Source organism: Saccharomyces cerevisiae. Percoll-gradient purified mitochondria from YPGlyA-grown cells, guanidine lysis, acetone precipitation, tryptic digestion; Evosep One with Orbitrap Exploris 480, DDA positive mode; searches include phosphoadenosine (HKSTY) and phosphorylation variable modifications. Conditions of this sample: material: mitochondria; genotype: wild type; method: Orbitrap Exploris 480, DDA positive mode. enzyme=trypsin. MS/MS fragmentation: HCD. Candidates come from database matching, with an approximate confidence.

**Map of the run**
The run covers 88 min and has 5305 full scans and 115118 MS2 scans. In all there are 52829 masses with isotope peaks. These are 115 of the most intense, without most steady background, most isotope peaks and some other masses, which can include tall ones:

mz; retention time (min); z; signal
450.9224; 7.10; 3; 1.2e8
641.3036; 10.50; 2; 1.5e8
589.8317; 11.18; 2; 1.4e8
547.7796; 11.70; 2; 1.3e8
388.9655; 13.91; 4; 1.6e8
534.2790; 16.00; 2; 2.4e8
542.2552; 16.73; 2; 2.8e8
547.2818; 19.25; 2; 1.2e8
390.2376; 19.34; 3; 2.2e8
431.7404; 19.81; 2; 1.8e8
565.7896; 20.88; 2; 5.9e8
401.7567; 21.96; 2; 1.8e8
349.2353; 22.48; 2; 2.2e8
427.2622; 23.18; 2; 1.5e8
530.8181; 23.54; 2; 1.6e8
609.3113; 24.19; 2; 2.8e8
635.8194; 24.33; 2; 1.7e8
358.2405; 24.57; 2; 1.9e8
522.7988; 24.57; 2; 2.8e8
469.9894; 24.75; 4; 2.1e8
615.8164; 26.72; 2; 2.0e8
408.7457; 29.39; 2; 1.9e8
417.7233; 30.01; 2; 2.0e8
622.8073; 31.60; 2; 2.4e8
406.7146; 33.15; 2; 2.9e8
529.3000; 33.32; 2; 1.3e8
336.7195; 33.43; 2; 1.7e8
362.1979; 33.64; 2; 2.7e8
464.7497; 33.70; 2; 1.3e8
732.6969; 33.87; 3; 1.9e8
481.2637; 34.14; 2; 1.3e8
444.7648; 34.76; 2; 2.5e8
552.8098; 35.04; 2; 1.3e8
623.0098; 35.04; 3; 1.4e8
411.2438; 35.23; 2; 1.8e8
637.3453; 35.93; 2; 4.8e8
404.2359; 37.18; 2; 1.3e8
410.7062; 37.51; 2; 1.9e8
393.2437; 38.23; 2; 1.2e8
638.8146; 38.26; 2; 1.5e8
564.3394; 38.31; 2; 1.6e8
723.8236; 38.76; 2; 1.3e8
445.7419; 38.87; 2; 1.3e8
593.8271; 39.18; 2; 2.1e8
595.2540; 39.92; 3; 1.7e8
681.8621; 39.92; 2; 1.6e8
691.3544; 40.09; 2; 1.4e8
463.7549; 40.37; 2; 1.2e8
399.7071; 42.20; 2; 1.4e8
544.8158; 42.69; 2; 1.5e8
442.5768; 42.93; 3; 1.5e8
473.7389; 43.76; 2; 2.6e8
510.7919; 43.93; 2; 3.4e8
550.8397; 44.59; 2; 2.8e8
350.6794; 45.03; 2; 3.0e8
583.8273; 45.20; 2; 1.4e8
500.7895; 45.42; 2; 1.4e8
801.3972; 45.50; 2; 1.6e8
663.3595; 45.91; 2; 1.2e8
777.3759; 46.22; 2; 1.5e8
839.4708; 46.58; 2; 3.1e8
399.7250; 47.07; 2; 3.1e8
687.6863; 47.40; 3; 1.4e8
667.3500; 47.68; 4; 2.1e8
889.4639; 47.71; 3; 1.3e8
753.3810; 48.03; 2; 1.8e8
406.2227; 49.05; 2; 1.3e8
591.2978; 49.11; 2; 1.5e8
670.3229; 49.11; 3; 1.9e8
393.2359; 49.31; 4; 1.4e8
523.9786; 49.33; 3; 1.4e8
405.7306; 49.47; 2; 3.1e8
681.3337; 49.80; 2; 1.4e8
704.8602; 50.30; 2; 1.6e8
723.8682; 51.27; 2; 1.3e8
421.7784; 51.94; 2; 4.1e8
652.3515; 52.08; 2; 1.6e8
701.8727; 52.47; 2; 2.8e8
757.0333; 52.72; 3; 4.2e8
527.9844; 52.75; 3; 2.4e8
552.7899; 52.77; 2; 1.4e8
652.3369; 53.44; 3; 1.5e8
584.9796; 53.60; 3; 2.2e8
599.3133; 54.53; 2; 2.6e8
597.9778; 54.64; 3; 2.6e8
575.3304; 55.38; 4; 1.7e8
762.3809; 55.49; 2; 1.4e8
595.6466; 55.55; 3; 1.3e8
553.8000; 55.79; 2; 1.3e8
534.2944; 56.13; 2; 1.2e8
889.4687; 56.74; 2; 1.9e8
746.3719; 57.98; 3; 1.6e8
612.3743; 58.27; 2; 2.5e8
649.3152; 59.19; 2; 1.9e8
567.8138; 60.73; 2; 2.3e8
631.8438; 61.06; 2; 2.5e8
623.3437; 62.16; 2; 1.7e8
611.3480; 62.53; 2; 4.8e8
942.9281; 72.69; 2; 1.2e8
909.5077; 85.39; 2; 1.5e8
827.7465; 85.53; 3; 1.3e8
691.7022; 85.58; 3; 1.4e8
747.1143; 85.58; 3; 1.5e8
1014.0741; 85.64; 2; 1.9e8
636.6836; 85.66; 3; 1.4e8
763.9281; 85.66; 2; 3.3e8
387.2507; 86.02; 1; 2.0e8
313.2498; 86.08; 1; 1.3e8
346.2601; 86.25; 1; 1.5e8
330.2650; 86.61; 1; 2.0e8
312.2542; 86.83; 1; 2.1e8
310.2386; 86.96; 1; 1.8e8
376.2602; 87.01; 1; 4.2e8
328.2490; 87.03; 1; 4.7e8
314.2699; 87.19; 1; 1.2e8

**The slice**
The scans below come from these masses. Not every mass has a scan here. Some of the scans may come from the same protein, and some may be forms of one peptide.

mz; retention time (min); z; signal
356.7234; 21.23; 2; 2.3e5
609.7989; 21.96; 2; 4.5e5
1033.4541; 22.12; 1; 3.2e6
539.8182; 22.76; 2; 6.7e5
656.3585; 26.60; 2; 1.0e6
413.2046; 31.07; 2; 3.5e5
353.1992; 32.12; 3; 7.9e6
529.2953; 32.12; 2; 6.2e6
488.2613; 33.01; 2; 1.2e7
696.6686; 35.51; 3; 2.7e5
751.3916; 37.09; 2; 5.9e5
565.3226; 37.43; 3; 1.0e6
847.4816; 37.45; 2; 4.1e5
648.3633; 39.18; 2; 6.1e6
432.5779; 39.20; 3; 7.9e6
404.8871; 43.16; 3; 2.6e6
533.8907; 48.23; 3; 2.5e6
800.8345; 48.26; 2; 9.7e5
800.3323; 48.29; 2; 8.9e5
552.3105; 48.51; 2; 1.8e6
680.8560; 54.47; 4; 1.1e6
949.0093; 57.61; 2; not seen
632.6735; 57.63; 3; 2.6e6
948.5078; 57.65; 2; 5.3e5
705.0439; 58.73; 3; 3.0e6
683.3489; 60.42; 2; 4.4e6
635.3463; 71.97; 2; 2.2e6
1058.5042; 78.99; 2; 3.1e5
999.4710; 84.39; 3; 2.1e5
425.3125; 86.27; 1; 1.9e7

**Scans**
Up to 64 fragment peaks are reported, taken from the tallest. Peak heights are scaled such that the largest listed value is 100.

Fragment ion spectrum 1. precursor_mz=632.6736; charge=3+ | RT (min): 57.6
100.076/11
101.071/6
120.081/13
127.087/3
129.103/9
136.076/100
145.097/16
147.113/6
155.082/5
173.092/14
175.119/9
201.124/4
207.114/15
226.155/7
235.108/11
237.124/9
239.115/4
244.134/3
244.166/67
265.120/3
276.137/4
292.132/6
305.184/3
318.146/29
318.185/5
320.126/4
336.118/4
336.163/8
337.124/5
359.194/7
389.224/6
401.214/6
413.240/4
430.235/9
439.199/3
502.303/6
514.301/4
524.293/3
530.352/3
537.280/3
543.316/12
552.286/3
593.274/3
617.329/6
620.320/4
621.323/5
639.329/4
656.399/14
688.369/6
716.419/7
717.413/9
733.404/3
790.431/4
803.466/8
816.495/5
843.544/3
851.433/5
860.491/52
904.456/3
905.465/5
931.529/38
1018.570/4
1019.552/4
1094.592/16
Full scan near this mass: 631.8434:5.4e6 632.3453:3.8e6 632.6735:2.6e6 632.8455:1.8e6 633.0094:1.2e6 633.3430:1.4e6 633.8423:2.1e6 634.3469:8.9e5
Plausible peptides:
1) THQVATIQLDFQLPER (0.90)
Fragment matches:
  101.071 Imm-Q
  120.081 Imm-F
  175.119 y1
  239.115 b2
  401.214 y3
  514.301 y4
  537.280 b5
  620.320 b6-H2O
  733.404 b7-H2O
  904.456 y7

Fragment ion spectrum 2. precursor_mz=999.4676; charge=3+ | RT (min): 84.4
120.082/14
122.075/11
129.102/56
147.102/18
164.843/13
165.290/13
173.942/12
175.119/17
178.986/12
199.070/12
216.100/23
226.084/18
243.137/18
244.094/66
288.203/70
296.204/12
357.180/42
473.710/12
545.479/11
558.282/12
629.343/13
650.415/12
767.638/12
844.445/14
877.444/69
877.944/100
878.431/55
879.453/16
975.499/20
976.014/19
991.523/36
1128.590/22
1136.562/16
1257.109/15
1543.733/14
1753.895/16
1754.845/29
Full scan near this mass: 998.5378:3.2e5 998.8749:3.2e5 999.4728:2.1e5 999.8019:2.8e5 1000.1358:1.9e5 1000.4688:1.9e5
Plausible peptides:
1) NELEADDMEPVPLNDWHFNVDLDIR (0.90)
Fragment matches:
  120.082 Imm-F
  175.119 y1
  216.100 a2
  226.084 b2-H2O
  244.094 b2
  288.203 y2
  357.180 b3
  844.445 y7
  877.444 y14(2+)
  877.944 y14(2+)+i
  975.499 y16(2+)
  991.523 y8
  1128.590 y9
  1543.733 y12

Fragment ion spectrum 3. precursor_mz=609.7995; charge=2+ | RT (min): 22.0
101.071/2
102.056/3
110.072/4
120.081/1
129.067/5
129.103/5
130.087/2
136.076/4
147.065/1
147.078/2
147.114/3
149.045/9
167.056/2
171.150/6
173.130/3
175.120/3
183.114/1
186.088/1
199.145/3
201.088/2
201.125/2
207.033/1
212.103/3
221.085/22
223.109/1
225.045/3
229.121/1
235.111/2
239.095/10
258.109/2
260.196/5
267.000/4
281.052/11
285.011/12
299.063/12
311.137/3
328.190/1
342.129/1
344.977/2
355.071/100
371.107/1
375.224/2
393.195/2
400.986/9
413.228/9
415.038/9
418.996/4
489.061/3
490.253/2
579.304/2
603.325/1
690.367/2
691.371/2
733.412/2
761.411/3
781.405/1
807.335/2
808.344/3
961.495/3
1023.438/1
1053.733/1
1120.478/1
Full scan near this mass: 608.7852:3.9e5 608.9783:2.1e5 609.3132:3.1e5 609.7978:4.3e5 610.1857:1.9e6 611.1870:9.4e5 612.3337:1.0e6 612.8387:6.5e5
Plausible peptides:
1) EQAEASIDN(+0.98)LK (0.90)
Fragment matches:
  101.071 Imm-Q
  102.056 a1
  129.103 y1-H2O
  130.087 y1-NH3
  147.114 y1
  258.109 b2
  260.196 y2
  311.137 b3-H2O
  375.224 y3
  490.253 y4
  603.325 y5
  690.367 y6
  761.411 y7
  961.495 y9

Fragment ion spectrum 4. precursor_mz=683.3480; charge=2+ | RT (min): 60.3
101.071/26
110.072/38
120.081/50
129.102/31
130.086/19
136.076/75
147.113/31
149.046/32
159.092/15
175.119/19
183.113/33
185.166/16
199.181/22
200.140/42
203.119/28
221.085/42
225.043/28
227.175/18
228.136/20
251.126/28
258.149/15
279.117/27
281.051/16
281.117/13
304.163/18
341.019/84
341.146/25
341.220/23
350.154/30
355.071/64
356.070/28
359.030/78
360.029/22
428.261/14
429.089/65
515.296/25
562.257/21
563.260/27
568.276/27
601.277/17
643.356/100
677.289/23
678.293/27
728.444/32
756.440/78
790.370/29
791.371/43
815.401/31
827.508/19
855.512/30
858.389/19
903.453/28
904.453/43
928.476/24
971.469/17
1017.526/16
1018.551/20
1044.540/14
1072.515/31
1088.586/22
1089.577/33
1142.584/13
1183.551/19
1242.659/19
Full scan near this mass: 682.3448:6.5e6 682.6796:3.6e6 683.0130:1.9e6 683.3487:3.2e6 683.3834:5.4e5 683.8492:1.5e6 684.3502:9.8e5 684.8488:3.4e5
Plausible peptides:
1) FMALLIDSNEGR (0.90)
Fragment matches:
  120.081 Imm-F
  175.119 y1
  279.117 b2
  350.154 b3
  562.257 y5
  677.289 y6
  790.370 y7
  903.453 y8

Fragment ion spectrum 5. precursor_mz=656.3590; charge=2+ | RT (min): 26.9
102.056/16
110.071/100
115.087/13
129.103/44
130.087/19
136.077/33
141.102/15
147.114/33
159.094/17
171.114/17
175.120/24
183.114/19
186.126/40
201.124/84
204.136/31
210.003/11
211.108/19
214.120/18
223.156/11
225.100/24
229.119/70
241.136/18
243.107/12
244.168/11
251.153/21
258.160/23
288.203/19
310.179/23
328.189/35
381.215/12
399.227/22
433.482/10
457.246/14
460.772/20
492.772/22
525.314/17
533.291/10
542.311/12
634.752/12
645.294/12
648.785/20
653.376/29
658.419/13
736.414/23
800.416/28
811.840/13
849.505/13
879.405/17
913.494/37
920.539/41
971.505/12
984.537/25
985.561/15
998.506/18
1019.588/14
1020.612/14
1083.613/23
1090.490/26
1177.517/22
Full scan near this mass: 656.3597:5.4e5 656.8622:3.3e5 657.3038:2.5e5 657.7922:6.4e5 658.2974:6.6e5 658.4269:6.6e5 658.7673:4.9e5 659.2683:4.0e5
Plausible peptides:
1) EVVALM(+15.99)GAHALGK (0.99)
Fragment matches:
  102.056 a1
  110.071 Imm-H
  129.103 y1-H2O
  130.087 y1-NH3
  147.114 y1
  171.114 int(VA)
  186.126 y2-H2O
  201.124 a2
  204.136 y2
  211.108 b2-H2O
  229.119 b2
  310.179 b3-H2O
  328.189 b3
  381.215 b4-H2O
  399.227 b4
  457.246 y9(2+)
  460.772 y10-CH4SO(2+)
  492.772 y10(2+)
  525.314 y5
  542.311 y11(2+)
  653.376 y7
  736.414 y8-CH4SO
  800.416 y8
  849.505 y9-CH4SO
  913.494 y9
  920.539 y10-CH4SO
  984.537 y10
  1083.613 y11

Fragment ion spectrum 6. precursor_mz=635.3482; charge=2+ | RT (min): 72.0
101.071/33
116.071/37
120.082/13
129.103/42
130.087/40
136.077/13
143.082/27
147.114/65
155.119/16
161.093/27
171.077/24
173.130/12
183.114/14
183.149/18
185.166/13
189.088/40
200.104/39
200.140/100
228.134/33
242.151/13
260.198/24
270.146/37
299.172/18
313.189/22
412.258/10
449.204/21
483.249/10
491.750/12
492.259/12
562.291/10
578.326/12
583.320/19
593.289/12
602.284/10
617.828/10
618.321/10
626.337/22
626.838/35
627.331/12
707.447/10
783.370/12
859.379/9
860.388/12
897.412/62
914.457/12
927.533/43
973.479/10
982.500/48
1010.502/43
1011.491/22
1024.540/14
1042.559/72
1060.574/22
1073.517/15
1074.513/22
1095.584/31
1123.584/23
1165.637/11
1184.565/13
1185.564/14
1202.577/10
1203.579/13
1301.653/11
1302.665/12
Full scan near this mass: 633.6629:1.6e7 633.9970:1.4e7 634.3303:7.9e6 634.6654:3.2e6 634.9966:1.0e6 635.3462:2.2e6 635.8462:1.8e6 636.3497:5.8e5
Plausible peptides: no confident match

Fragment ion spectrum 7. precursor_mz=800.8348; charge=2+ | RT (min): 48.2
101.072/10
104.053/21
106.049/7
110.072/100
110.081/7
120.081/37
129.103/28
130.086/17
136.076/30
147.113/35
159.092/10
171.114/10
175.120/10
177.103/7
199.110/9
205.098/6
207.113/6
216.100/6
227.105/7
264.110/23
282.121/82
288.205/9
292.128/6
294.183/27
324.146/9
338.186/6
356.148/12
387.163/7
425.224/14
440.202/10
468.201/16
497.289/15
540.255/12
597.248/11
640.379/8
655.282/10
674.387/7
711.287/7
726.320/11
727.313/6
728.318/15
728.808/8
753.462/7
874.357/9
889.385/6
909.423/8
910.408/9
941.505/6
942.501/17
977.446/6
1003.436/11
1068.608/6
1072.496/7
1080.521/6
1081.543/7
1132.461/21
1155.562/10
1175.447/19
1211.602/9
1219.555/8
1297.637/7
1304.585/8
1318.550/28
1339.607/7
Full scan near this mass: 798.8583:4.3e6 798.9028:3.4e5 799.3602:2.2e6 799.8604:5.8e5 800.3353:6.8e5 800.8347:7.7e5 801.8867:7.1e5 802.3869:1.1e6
Plausible peptides:
1) SGHWENYADDMFK picked at isotope +1 (0.99)
Fragment matches:
  104.053 Imm-M
  110.072 Imm-H
  120.081 Imm-F
  129.103 y1-H2O
  130.086 y1-NH3
  136.076 Imm-Y
  147.113 y1
  159.092 Imm-W
  264.110 b3-H2O
  282.121 b3
  294.183 y2
  324.146 int(HW)
  356.148 b6(2+)
  425.224 y3
  468.201 b4
  540.255 y4
  597.248 b5
  655.282 y5
  711.287 b6
  726.320 y6
  728.318 y11(2+)
  874.357 b7
  889.385 y7
  1003.436 y8
  1132.461 y9
  1175.447 b10
  1318.550 y10

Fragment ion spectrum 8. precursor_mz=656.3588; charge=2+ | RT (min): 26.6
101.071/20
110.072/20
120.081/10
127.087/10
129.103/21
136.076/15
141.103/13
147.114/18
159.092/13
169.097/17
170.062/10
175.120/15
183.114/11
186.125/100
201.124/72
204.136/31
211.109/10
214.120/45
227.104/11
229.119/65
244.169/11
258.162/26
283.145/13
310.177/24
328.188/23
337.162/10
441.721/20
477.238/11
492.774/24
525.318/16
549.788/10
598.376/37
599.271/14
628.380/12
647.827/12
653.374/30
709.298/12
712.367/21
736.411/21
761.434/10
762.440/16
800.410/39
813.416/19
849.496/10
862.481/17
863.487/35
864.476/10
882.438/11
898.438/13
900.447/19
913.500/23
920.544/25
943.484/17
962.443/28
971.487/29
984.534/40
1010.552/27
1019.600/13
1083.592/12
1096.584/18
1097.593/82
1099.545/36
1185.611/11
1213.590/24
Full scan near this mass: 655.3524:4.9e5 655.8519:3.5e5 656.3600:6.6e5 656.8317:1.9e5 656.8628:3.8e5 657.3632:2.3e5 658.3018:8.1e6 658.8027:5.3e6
The same precursor as scan 5 and at about the same time. Shared peaks include scan 5's y2, y5, y7, y8, y9, y10, y10(2+) and y11.
Plausible peptides:
1) EVVALM(+15.99)GAHALGK (0.99)
Fragment matches:
  110.072 Imm-H
  129.103 y1-H2O
  147.114 y1
  186.125 y2-H2O
  201.124 a2
  204.136 y2
  211.109 b2-H2O
  229.119 b2
  310.177 b3-H2O
  328.188 b3
  337.162 int(GAHA)
  492.774 y10(2+)
  525.318 y5
  653.374 y7
  736.411 y8-CH4SO
  800.410 y8
  849.496 y9-CH4SO
  913.500 y9
  984.534 y10
  1019.600 y11-CH4SO
  1083.592 y11

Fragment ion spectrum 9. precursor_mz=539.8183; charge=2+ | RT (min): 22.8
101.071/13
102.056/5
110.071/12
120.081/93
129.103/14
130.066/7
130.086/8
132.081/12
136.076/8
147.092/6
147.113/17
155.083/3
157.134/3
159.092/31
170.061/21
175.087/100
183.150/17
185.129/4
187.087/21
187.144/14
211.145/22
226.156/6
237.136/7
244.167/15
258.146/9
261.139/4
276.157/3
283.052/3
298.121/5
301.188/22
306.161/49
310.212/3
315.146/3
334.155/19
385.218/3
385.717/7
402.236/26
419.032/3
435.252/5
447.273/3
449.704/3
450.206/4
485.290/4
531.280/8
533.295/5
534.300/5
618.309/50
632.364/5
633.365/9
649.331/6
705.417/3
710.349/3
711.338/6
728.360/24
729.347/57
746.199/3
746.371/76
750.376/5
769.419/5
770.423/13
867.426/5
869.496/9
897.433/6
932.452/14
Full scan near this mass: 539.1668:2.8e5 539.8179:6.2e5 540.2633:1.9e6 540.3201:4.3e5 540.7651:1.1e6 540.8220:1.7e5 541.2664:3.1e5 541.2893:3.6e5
Plausible peptides:
1) PLVHVASVEK (0.80)
Fragment matches:
  102.056 Imm-E
  110.071 Imm-H
  129.103 y1-H2O
  130.086 y1-NH3
  147.113 y1
  183.150 a2
  211.145 b2
  258.146 y2-H2O
  276.157 y2
  310.212 b3
  385.218 y7(2+)
  447.273 b4
  533.295 y5
  632.364 y6
  769.419 y7

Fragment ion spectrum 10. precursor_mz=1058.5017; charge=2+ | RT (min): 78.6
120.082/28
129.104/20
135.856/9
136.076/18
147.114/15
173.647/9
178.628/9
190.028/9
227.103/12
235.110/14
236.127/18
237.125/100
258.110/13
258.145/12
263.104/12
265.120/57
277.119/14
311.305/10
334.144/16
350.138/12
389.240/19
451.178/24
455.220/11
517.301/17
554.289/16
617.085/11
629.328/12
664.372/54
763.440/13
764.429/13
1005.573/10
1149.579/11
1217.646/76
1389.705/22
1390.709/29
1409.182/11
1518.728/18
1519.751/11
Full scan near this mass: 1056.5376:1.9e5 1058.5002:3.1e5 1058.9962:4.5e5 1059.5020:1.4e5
Plausible peptides:
1) TYADFEGDPDELVFQLEK (0.90)
Fragment matches:
  120.082 Imm-F
  129.104 y1-H2O
  136.076 Imm-Y
  147.114 y1
  235.110 int(YA)
  237.125 a2
  258.145 y2-H2O
  263.104 int(DF)
  265.120 b2
  277.119 int(FE)
  334.144 int(ADF)
  350.138 int(YAD)
  389.240 y3
  451.178 b4
  517.301 y4
  554.289 int(PDELV)
  664.372 y5
  763.440 y6
  1005.573 y8
  1217.646 y10
  1389.705 y12
  1390.709 y12+i
  1518.728 y13

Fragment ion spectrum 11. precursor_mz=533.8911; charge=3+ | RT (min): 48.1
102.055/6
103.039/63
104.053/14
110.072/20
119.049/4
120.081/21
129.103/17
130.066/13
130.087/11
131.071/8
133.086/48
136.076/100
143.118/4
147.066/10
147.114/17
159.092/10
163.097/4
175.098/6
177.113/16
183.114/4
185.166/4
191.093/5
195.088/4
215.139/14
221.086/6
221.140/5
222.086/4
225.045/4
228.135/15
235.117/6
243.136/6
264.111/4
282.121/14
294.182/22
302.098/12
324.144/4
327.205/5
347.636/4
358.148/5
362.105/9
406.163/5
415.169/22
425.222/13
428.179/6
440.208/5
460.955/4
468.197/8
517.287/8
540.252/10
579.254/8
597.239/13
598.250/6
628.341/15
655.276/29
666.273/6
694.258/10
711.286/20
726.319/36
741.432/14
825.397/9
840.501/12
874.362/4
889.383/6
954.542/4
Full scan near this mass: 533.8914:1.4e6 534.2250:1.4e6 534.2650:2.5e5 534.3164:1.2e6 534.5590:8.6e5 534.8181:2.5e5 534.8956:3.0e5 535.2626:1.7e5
Plausible peptides:
1) SGHWENYADDMFK (0.99)
Fragment matches:
  102.055 Imm-E
  104.053 Imm-M
  110.072 Imm-H
  120.081 Imm-F
  129.103 y1-H2O
  130.087 y1-NH3
  136.076 Imm-Y
  147.114 y1
  159.092 Imm-W
  195.088 int(GH)
  264.111 b3-H2O
  282.121 b3
  294.182 y2
  302.098 int(ADD)
  347.636 b6-NH3(2+)
  362.105 int(DDM)
  425.222 y3
  440.208 a4
  468.197 b4
  540.252 y4
  597.239 b5
  655.276 y5
  694.258 b6-NH3
  711.286 b6
  726.319 y6
  874.362 b7
  889.383 y7

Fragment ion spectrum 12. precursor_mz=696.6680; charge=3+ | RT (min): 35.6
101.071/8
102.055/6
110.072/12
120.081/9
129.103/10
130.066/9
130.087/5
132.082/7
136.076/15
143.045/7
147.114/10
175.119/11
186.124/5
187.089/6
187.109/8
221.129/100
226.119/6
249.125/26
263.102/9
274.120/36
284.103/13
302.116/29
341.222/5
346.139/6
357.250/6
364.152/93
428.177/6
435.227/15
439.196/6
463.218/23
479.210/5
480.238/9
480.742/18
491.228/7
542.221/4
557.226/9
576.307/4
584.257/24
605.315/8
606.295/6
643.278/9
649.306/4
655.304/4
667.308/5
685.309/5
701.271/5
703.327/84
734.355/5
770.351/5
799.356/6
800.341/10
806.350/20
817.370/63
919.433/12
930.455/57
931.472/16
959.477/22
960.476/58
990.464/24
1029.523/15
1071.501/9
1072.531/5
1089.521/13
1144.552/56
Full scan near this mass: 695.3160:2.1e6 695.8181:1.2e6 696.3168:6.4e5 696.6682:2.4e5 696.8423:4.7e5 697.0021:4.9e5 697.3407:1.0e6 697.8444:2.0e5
Plausible peptides:
1) TAHELSMQTVAIYSHEDR (0.90)
Fragment matches:
  101.071 Imm-Q
  102.055 Imm-E
  110.072 Imm-H
  136.076 Imm-Y
  175.119 y1
  439.196 b4
  491.228 b9-H2O(2+)
  643.278 y5
  770.351 b7
  806.350 y6
  919.433 y7
  990.464 y8
  1071.501 y9-H2O
  1089.521 y9

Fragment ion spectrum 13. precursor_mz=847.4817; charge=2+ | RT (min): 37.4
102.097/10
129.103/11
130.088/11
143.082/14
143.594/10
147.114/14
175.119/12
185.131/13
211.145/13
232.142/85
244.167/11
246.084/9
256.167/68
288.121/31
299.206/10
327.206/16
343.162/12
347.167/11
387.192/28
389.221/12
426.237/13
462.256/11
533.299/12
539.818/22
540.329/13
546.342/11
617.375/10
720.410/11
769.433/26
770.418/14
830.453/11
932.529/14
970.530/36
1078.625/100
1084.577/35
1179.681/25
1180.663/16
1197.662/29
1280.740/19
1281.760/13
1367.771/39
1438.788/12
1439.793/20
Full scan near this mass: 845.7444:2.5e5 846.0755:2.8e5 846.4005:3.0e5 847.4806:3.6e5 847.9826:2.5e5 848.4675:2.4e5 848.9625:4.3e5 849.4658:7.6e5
Plausible peptides:
1) AALASTTPLVHVASVEK (0.99)
Fragment matches:
  129.103 y1-H2O
  130.088 y1-NH3
  143.082 b2
  147.114 y1
  185.131 int(AL)
  211.145 int(PL)
  256.167 b3
  327.206 b4
  387.192 int(STTP)
  426.237 y8-NH3(2+)
  462.256 y4
  533.299 y5
  539.818 y10(2+)
  546.342 int(PLVHV)
  769.433 y7
  1078.625 y10
  1179.681 y11
  1280.740 y12
  1367.771 y13
  1438.788 y14
  1439.793 y14+i

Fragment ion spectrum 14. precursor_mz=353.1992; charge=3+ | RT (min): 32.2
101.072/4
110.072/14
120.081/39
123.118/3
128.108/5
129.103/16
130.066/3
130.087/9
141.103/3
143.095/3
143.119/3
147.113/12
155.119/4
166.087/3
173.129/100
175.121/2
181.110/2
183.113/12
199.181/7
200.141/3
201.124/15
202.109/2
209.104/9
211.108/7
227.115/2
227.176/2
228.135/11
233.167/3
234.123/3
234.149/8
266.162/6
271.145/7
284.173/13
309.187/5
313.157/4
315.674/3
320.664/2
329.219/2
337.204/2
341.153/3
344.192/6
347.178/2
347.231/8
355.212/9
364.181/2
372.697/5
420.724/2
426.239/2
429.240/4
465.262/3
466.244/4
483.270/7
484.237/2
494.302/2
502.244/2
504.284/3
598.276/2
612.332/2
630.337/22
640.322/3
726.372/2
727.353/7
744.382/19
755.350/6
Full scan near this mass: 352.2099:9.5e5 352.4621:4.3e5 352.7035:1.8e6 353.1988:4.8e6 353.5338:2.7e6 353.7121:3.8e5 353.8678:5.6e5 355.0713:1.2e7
Plausible peptides:
1) SLLNFQAHK (0.99)
Fragment matches:
  101.072 Imm-Q
  110.072 Imm-H
  120.081 Imm-F
  129.103 y1-H2O
  130.087 y1-NH3
  147.113 y1
  173.129 a2
  181.110 int(AH-CO)
  183.113 b2-H2O
  199.181 int(LL-CO)
  200.141 int(LN-CO)
  201.124 b2
  209.104 int(AH)
  227.176 int(LL)
  228.135 int(LN)
  266.162 y2-H2O
  284.173 y2
  315.674 y5(2+)
  355.212 y3
  364.181 y6-NH3(2+)
  372.697 y6(2+)
  420.724 y7-NH3(2+)
  429.240 y7(2+)
  465.262 y4-H2O
  466.244 y4-NH3
  483.270 y4
  630.337 y5
  727.353 y6-NH3
  744.382 y6

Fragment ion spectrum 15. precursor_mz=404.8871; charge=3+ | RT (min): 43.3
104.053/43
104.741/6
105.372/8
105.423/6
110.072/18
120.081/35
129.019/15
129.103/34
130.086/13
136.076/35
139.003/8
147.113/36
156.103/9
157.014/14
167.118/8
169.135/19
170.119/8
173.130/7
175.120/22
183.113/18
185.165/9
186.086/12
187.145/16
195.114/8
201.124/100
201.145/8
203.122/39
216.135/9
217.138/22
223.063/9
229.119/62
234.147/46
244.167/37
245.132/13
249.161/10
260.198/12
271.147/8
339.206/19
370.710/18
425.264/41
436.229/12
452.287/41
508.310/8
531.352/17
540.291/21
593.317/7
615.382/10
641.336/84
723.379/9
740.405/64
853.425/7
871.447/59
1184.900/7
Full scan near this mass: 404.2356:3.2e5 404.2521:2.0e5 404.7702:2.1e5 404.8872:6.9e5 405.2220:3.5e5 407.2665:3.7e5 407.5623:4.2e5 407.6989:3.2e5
Plausible peptides:
1) LDIMVTDHLR (0.99)
Fragment matches:
  104.053 Imm-M
  110.072 Imm-H
  175.120 y1
  201.124 a2
  217.138 int(IM-CO)
  229.119 b2
  245.132 int(IM)
  370.710 y6(2+)
  425.264 y3
  436.229 y7(2+)
  540.291 y4
  641.336 y5
  723.379 y6-NH3
  740.405 y6
  871.447 y7

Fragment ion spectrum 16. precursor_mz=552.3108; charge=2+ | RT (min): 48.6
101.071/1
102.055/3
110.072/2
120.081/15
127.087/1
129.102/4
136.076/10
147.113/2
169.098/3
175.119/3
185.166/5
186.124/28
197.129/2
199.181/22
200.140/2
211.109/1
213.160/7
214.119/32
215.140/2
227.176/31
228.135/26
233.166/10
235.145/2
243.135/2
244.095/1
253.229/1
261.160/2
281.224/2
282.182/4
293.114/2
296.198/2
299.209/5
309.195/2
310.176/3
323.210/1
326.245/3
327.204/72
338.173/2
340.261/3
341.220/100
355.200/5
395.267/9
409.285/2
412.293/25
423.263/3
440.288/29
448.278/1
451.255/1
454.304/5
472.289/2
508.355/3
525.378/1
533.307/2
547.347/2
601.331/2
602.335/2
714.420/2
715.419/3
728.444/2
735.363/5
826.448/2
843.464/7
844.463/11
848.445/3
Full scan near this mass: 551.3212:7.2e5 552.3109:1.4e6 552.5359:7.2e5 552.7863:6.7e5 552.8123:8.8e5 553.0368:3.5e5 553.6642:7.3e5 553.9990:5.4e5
Plausible peptides:
1) FIELEVTPR (0.90)
Fragment matches:
  102.055 Imm-E
  120.081 Imm-F
  175.119 y1
  228.135 y4-NH3(2+)
  233.166 a2
  261.160 b2
  472.289 y4
  601.331 y5
  714.420 y6
  843.464 y7

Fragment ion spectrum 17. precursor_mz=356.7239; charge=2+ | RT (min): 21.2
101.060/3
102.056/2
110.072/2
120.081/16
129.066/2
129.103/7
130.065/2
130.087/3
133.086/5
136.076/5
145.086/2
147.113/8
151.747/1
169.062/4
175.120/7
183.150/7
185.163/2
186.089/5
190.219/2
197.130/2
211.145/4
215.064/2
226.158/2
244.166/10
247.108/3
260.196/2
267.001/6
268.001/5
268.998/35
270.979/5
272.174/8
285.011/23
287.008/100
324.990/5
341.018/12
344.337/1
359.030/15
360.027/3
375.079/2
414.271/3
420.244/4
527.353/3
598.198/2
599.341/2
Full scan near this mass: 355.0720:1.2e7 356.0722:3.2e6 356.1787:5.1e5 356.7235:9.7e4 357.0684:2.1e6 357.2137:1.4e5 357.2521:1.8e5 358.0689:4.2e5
Plausible peptides:
1) GQIGLPK (0.75)
Fragment matches:
  129.103 y1-H2O
  130.087 y1-NH3
  147.113 y1
  169.062 b2-NH3
  186.089 b2
  244.166 y2
  414.271 y4
  527.353 y5

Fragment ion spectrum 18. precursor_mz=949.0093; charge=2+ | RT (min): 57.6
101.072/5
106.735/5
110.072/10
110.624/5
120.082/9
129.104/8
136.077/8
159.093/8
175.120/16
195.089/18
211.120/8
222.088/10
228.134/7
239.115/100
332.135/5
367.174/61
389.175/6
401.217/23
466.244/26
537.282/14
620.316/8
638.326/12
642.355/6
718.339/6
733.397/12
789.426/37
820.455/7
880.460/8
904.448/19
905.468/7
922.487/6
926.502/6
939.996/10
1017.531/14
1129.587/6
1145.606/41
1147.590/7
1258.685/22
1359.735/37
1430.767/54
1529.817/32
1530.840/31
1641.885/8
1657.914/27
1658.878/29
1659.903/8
Plausible peptides:
1) THQVATIQLDFQLPER picked at isotope +1 (0.99)
Fragment matches:
  101.072 Imm-Q
  110.072 Imm-H
  120.082 Imm-F
  175.120 y1
  211.120 a2
  228.134 int(QV)
  239.115 b2
  367.174 b3
  401.217 y3
  466.244 b4
  537.282 b5
  620.316 b6-H2O
  638.326 b6
  642.355 y5
  733.397 b7-H2O
  789.426 y6
  820.455 y14-H2O(2+)
  904.448 y7
  939.996 parent-NH3(2+)
  1017.531 y8
  1145.606 y9
  1258.685 y10
  1359.735 y11
  1430.767 y12
  1529.817 y13
  1657.914 y14

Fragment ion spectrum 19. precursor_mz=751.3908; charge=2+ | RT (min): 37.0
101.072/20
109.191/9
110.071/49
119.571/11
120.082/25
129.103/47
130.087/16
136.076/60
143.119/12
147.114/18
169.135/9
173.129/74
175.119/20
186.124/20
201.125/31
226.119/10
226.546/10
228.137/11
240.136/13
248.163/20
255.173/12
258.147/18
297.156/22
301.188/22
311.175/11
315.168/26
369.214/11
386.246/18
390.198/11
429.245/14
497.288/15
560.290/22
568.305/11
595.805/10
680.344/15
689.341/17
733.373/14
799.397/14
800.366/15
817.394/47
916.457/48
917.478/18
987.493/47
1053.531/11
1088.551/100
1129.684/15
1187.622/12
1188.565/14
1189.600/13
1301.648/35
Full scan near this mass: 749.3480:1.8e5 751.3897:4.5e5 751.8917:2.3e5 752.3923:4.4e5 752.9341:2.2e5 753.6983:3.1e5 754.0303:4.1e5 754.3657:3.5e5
Plausible peptides:
1) SLGGVTAVQEMQGPK (0.99)
Fragment matches:
  101.072 Imm-Q
  129.103 y1-H2O
  130.087 y1-NH3
  147.114 y1
  173.129 a2
  201.125 b2
  228.137 int(VQ)
  240.136 b3-H2O
  258.147 b3
  297.156 b4-H2O
  301.188 y3
  315.168 b4
  429.245 y4
  560.290 y5
  568.305 b7-H2O
  689.341 y6
  799.397 y7-H2O
  800.366 y7-NH3
  817.394 y7
  916.457 y8
  987.493 y9
  1088.551 y10
  1187.622 y11
  1301.648 y13

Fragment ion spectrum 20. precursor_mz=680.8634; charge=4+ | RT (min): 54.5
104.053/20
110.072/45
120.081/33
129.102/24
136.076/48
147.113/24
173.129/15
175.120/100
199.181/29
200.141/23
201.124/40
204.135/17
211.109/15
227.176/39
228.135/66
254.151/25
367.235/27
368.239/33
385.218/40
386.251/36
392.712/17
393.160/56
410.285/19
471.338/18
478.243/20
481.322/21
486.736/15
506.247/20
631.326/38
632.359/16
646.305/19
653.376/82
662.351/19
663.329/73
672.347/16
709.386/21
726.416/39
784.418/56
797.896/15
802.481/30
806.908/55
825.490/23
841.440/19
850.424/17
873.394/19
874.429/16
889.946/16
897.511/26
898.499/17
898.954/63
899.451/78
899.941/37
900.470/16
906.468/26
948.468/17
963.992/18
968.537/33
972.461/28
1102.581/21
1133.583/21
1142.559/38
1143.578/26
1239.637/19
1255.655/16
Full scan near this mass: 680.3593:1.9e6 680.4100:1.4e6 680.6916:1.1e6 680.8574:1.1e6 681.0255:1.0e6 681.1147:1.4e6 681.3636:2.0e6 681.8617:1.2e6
Plausible peptides:
1) TFFQRLNMNDREVVALMGAHALGK picked at isotope +2 (0.80)
2) TFFQRLNMN(+0.98)DREVVALMGAHALGK picked at isotope +1 (0.05)
The 1 Da shift has two readings: isotope or deamidation.
Fragment matches (first sequence):
  104.053 Imm-M
  110.072 Imm-H
  120.081 Imm-F
  129.102 y1-H2O
  147.113 y1
  204.135 y2
  392.712 y8(2+)
  506.247 b4-H2O
  653.376 y7
  662.351 b5-H2O
  663.329 b5-NH3
  726.416 y14(2+)
  784.418 y8
  897.511 y9
  906.468 y17(2+)
  968.537 y10

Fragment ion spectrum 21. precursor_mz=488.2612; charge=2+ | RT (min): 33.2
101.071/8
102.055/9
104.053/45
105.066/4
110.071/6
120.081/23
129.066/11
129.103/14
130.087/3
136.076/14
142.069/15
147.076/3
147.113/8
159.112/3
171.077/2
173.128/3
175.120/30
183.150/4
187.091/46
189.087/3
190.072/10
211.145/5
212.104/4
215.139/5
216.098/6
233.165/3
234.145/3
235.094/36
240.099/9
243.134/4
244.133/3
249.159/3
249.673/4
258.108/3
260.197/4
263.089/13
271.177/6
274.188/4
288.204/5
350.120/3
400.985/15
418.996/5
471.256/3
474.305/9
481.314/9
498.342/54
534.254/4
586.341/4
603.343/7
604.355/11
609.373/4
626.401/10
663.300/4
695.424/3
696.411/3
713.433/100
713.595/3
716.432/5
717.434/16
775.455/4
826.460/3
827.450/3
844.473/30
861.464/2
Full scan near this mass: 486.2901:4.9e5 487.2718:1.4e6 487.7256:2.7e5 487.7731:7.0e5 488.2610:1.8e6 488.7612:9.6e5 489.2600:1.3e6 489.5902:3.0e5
Plausible peptides:
1) MMSQPLLR (0.99)
Fragment matches:
  101.071 Imm-Q
  104.053 Imm-M
  175.120 y1
  183.150 int(PL-CO)
  211.145 int(PL)
  216.098 int(SQ)
  235.094 a2
  249.673 y4(2+)
  263.089 b2
  271.177 y2-NH3
  288.204 y2
  350.120 b3
  481.314 y4-NH3
  498.342 y4
  609.373 y5-NH3
  626.401 y5
  695.424 y6-H2O
  696.411 y6-NH3
  713.433 y6
  826.460 y7-H2O
  827.450 y7-NH3
  844.473 y7

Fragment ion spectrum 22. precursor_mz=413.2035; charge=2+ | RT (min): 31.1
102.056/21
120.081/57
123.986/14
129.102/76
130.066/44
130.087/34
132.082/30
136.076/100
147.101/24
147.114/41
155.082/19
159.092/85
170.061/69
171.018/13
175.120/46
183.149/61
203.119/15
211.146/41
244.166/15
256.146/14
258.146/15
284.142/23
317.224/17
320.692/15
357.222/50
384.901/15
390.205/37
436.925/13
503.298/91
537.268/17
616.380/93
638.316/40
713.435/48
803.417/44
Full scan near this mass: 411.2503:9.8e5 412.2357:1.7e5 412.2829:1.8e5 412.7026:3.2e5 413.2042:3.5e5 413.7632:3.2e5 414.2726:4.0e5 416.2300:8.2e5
Plausible peptides: no reliable match

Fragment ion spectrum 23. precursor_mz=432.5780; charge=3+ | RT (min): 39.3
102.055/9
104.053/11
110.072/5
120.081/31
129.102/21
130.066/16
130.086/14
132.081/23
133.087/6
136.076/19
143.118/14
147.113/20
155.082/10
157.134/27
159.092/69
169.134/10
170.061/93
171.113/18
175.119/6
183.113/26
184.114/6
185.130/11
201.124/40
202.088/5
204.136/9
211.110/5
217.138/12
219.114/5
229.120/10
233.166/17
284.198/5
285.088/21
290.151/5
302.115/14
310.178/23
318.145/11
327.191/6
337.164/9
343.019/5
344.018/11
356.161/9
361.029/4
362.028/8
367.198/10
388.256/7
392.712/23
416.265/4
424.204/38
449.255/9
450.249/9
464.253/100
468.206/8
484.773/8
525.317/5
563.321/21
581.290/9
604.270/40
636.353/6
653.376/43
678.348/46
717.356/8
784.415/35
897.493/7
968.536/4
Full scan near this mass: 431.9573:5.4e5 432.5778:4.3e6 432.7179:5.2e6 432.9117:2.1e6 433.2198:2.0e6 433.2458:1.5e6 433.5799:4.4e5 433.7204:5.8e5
Against scan 8, the neutral mass is about 15.99 Da lighter. Shared peaks include that scan's b2, y1, y2, y5 and y7. Moved by the same mass, divided by the ion's charge: that scan's y8 to 784.415, y9 to 897.493, y10 to 968.536, y10(2+) to 484.773.
Plausible peptides:
1) EVVALMGAHALGK (0.99)
Fragment matches:
  102.055 a1
  104.053 Imm-M
  110.072 Imm-H
  129.102 y1-H2O
  130.086 y1-NH3
  147.113 y1
  201.124 a2
  204.136 y2
  211.110 b2-H2O
  229.120 b2
  284.198 int(VAL)
  310.178 b3-H2O
  327.191 y7(2+)
  337.164 int(GAHA)
  388.256 y4
  392.712 y8(2+)
  449.255 y9(2+)
  484.773 y10(2+)
  525.317 y5
  636.353 y7-NH3
  653.376 y7
  784.415 y8
  897.493 y9
  968.536 y10
Probable second peptide in the scan: WDVPGYK (2+, m/z 432.72): b2 302.115, y3 367.198, y4 464.253, y5 563.321, y6 678.348

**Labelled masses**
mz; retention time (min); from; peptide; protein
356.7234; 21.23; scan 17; GQIGLPK (uncertain); PYC1 (or a close relative), if the peptide is right
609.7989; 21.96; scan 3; EQAEASIDN(+0.98)LK; ZEO1
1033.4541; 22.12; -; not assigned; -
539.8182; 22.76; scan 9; PLVHVASVEK (uncertain); CCP1, if the peptide is right
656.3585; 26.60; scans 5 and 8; EVVALM(+15.99)GAHALGK; CCP1
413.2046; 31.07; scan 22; not assigned; -
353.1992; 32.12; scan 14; SLLNFQAHK; PET123
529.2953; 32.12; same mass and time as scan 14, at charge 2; SLLNFQAHK; PET123
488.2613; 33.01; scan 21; MMSQPLLR; PET123
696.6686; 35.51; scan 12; TAHELSMQTVAIYSHEDR; PYC1
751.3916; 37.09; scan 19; SLGGVTAVQEMQGPK; CCP1
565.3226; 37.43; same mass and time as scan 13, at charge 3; AALASTTPLVHVASVEK; CCP1
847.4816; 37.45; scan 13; AALASTTPLVHVASVEK; CCP1
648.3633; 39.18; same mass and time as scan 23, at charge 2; EVVALMGAHALGK; CCP1
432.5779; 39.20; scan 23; EVVALMGAHALGK; CCP1
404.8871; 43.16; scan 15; LDIMVTDHLR; MST1
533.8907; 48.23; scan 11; SGHWENYADDMFK; MST1
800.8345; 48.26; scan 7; SGHWENYADDMFK picked at isotope +1; MST1
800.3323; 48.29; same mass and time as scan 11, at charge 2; SGHWENYADDMFK; MST1
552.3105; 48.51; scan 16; FIELEVTPR; FMP23
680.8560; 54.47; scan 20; TFFQRLNMNDREVVALMGAHALGK picked at isotope +2 (uncertain); CCP1
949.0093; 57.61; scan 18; THQVATIQLDFQLPER picked at isotope +1; MST1
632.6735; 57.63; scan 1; THQVATIQLDFQLPER; MST1
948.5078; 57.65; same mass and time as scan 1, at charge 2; THQVATIQLDFQLPER; MST1
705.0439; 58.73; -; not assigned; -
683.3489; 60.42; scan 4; FMALLIDSNEGR; MST1
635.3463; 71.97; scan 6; not assigned; -
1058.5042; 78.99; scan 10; TYADFEGDPDELVFQLEK; FMP23
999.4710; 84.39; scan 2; NELEADDMEPVPLNDWHFNVDLDIR; MST1
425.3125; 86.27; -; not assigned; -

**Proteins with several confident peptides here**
- Scans 1, 2, 4, 7, 11, 15 and 18: 5 peptides of Threonine--tRNA ligase, mitochondrial (MST1, P07236). These scans cover residues 103-115, 274-283, 285-300, 329-340 and 375-399 of its 462 residues.
- Scans 5, 8, 13, 19, 20 and 23: 4 peptides of Cytochrome c peroxidase, mitochondrial (CCP1, P00431). These scans cover residues 63-79, 176-190 and 223-246 of its 361 residues. Scan 9 may belong here too.
- Scans 10 and 16: 2 peptides of Protein FMP23, mitochondrial (FMP23, P38231). These scans cover residues 86-112 of its 175 residues.
- Scans 14 and 21: 2 peptides of Small ribosomal subunit protein mS26 (PET123, P17558). These scans cover residues 159-166 and 185-193 of its 318 residues.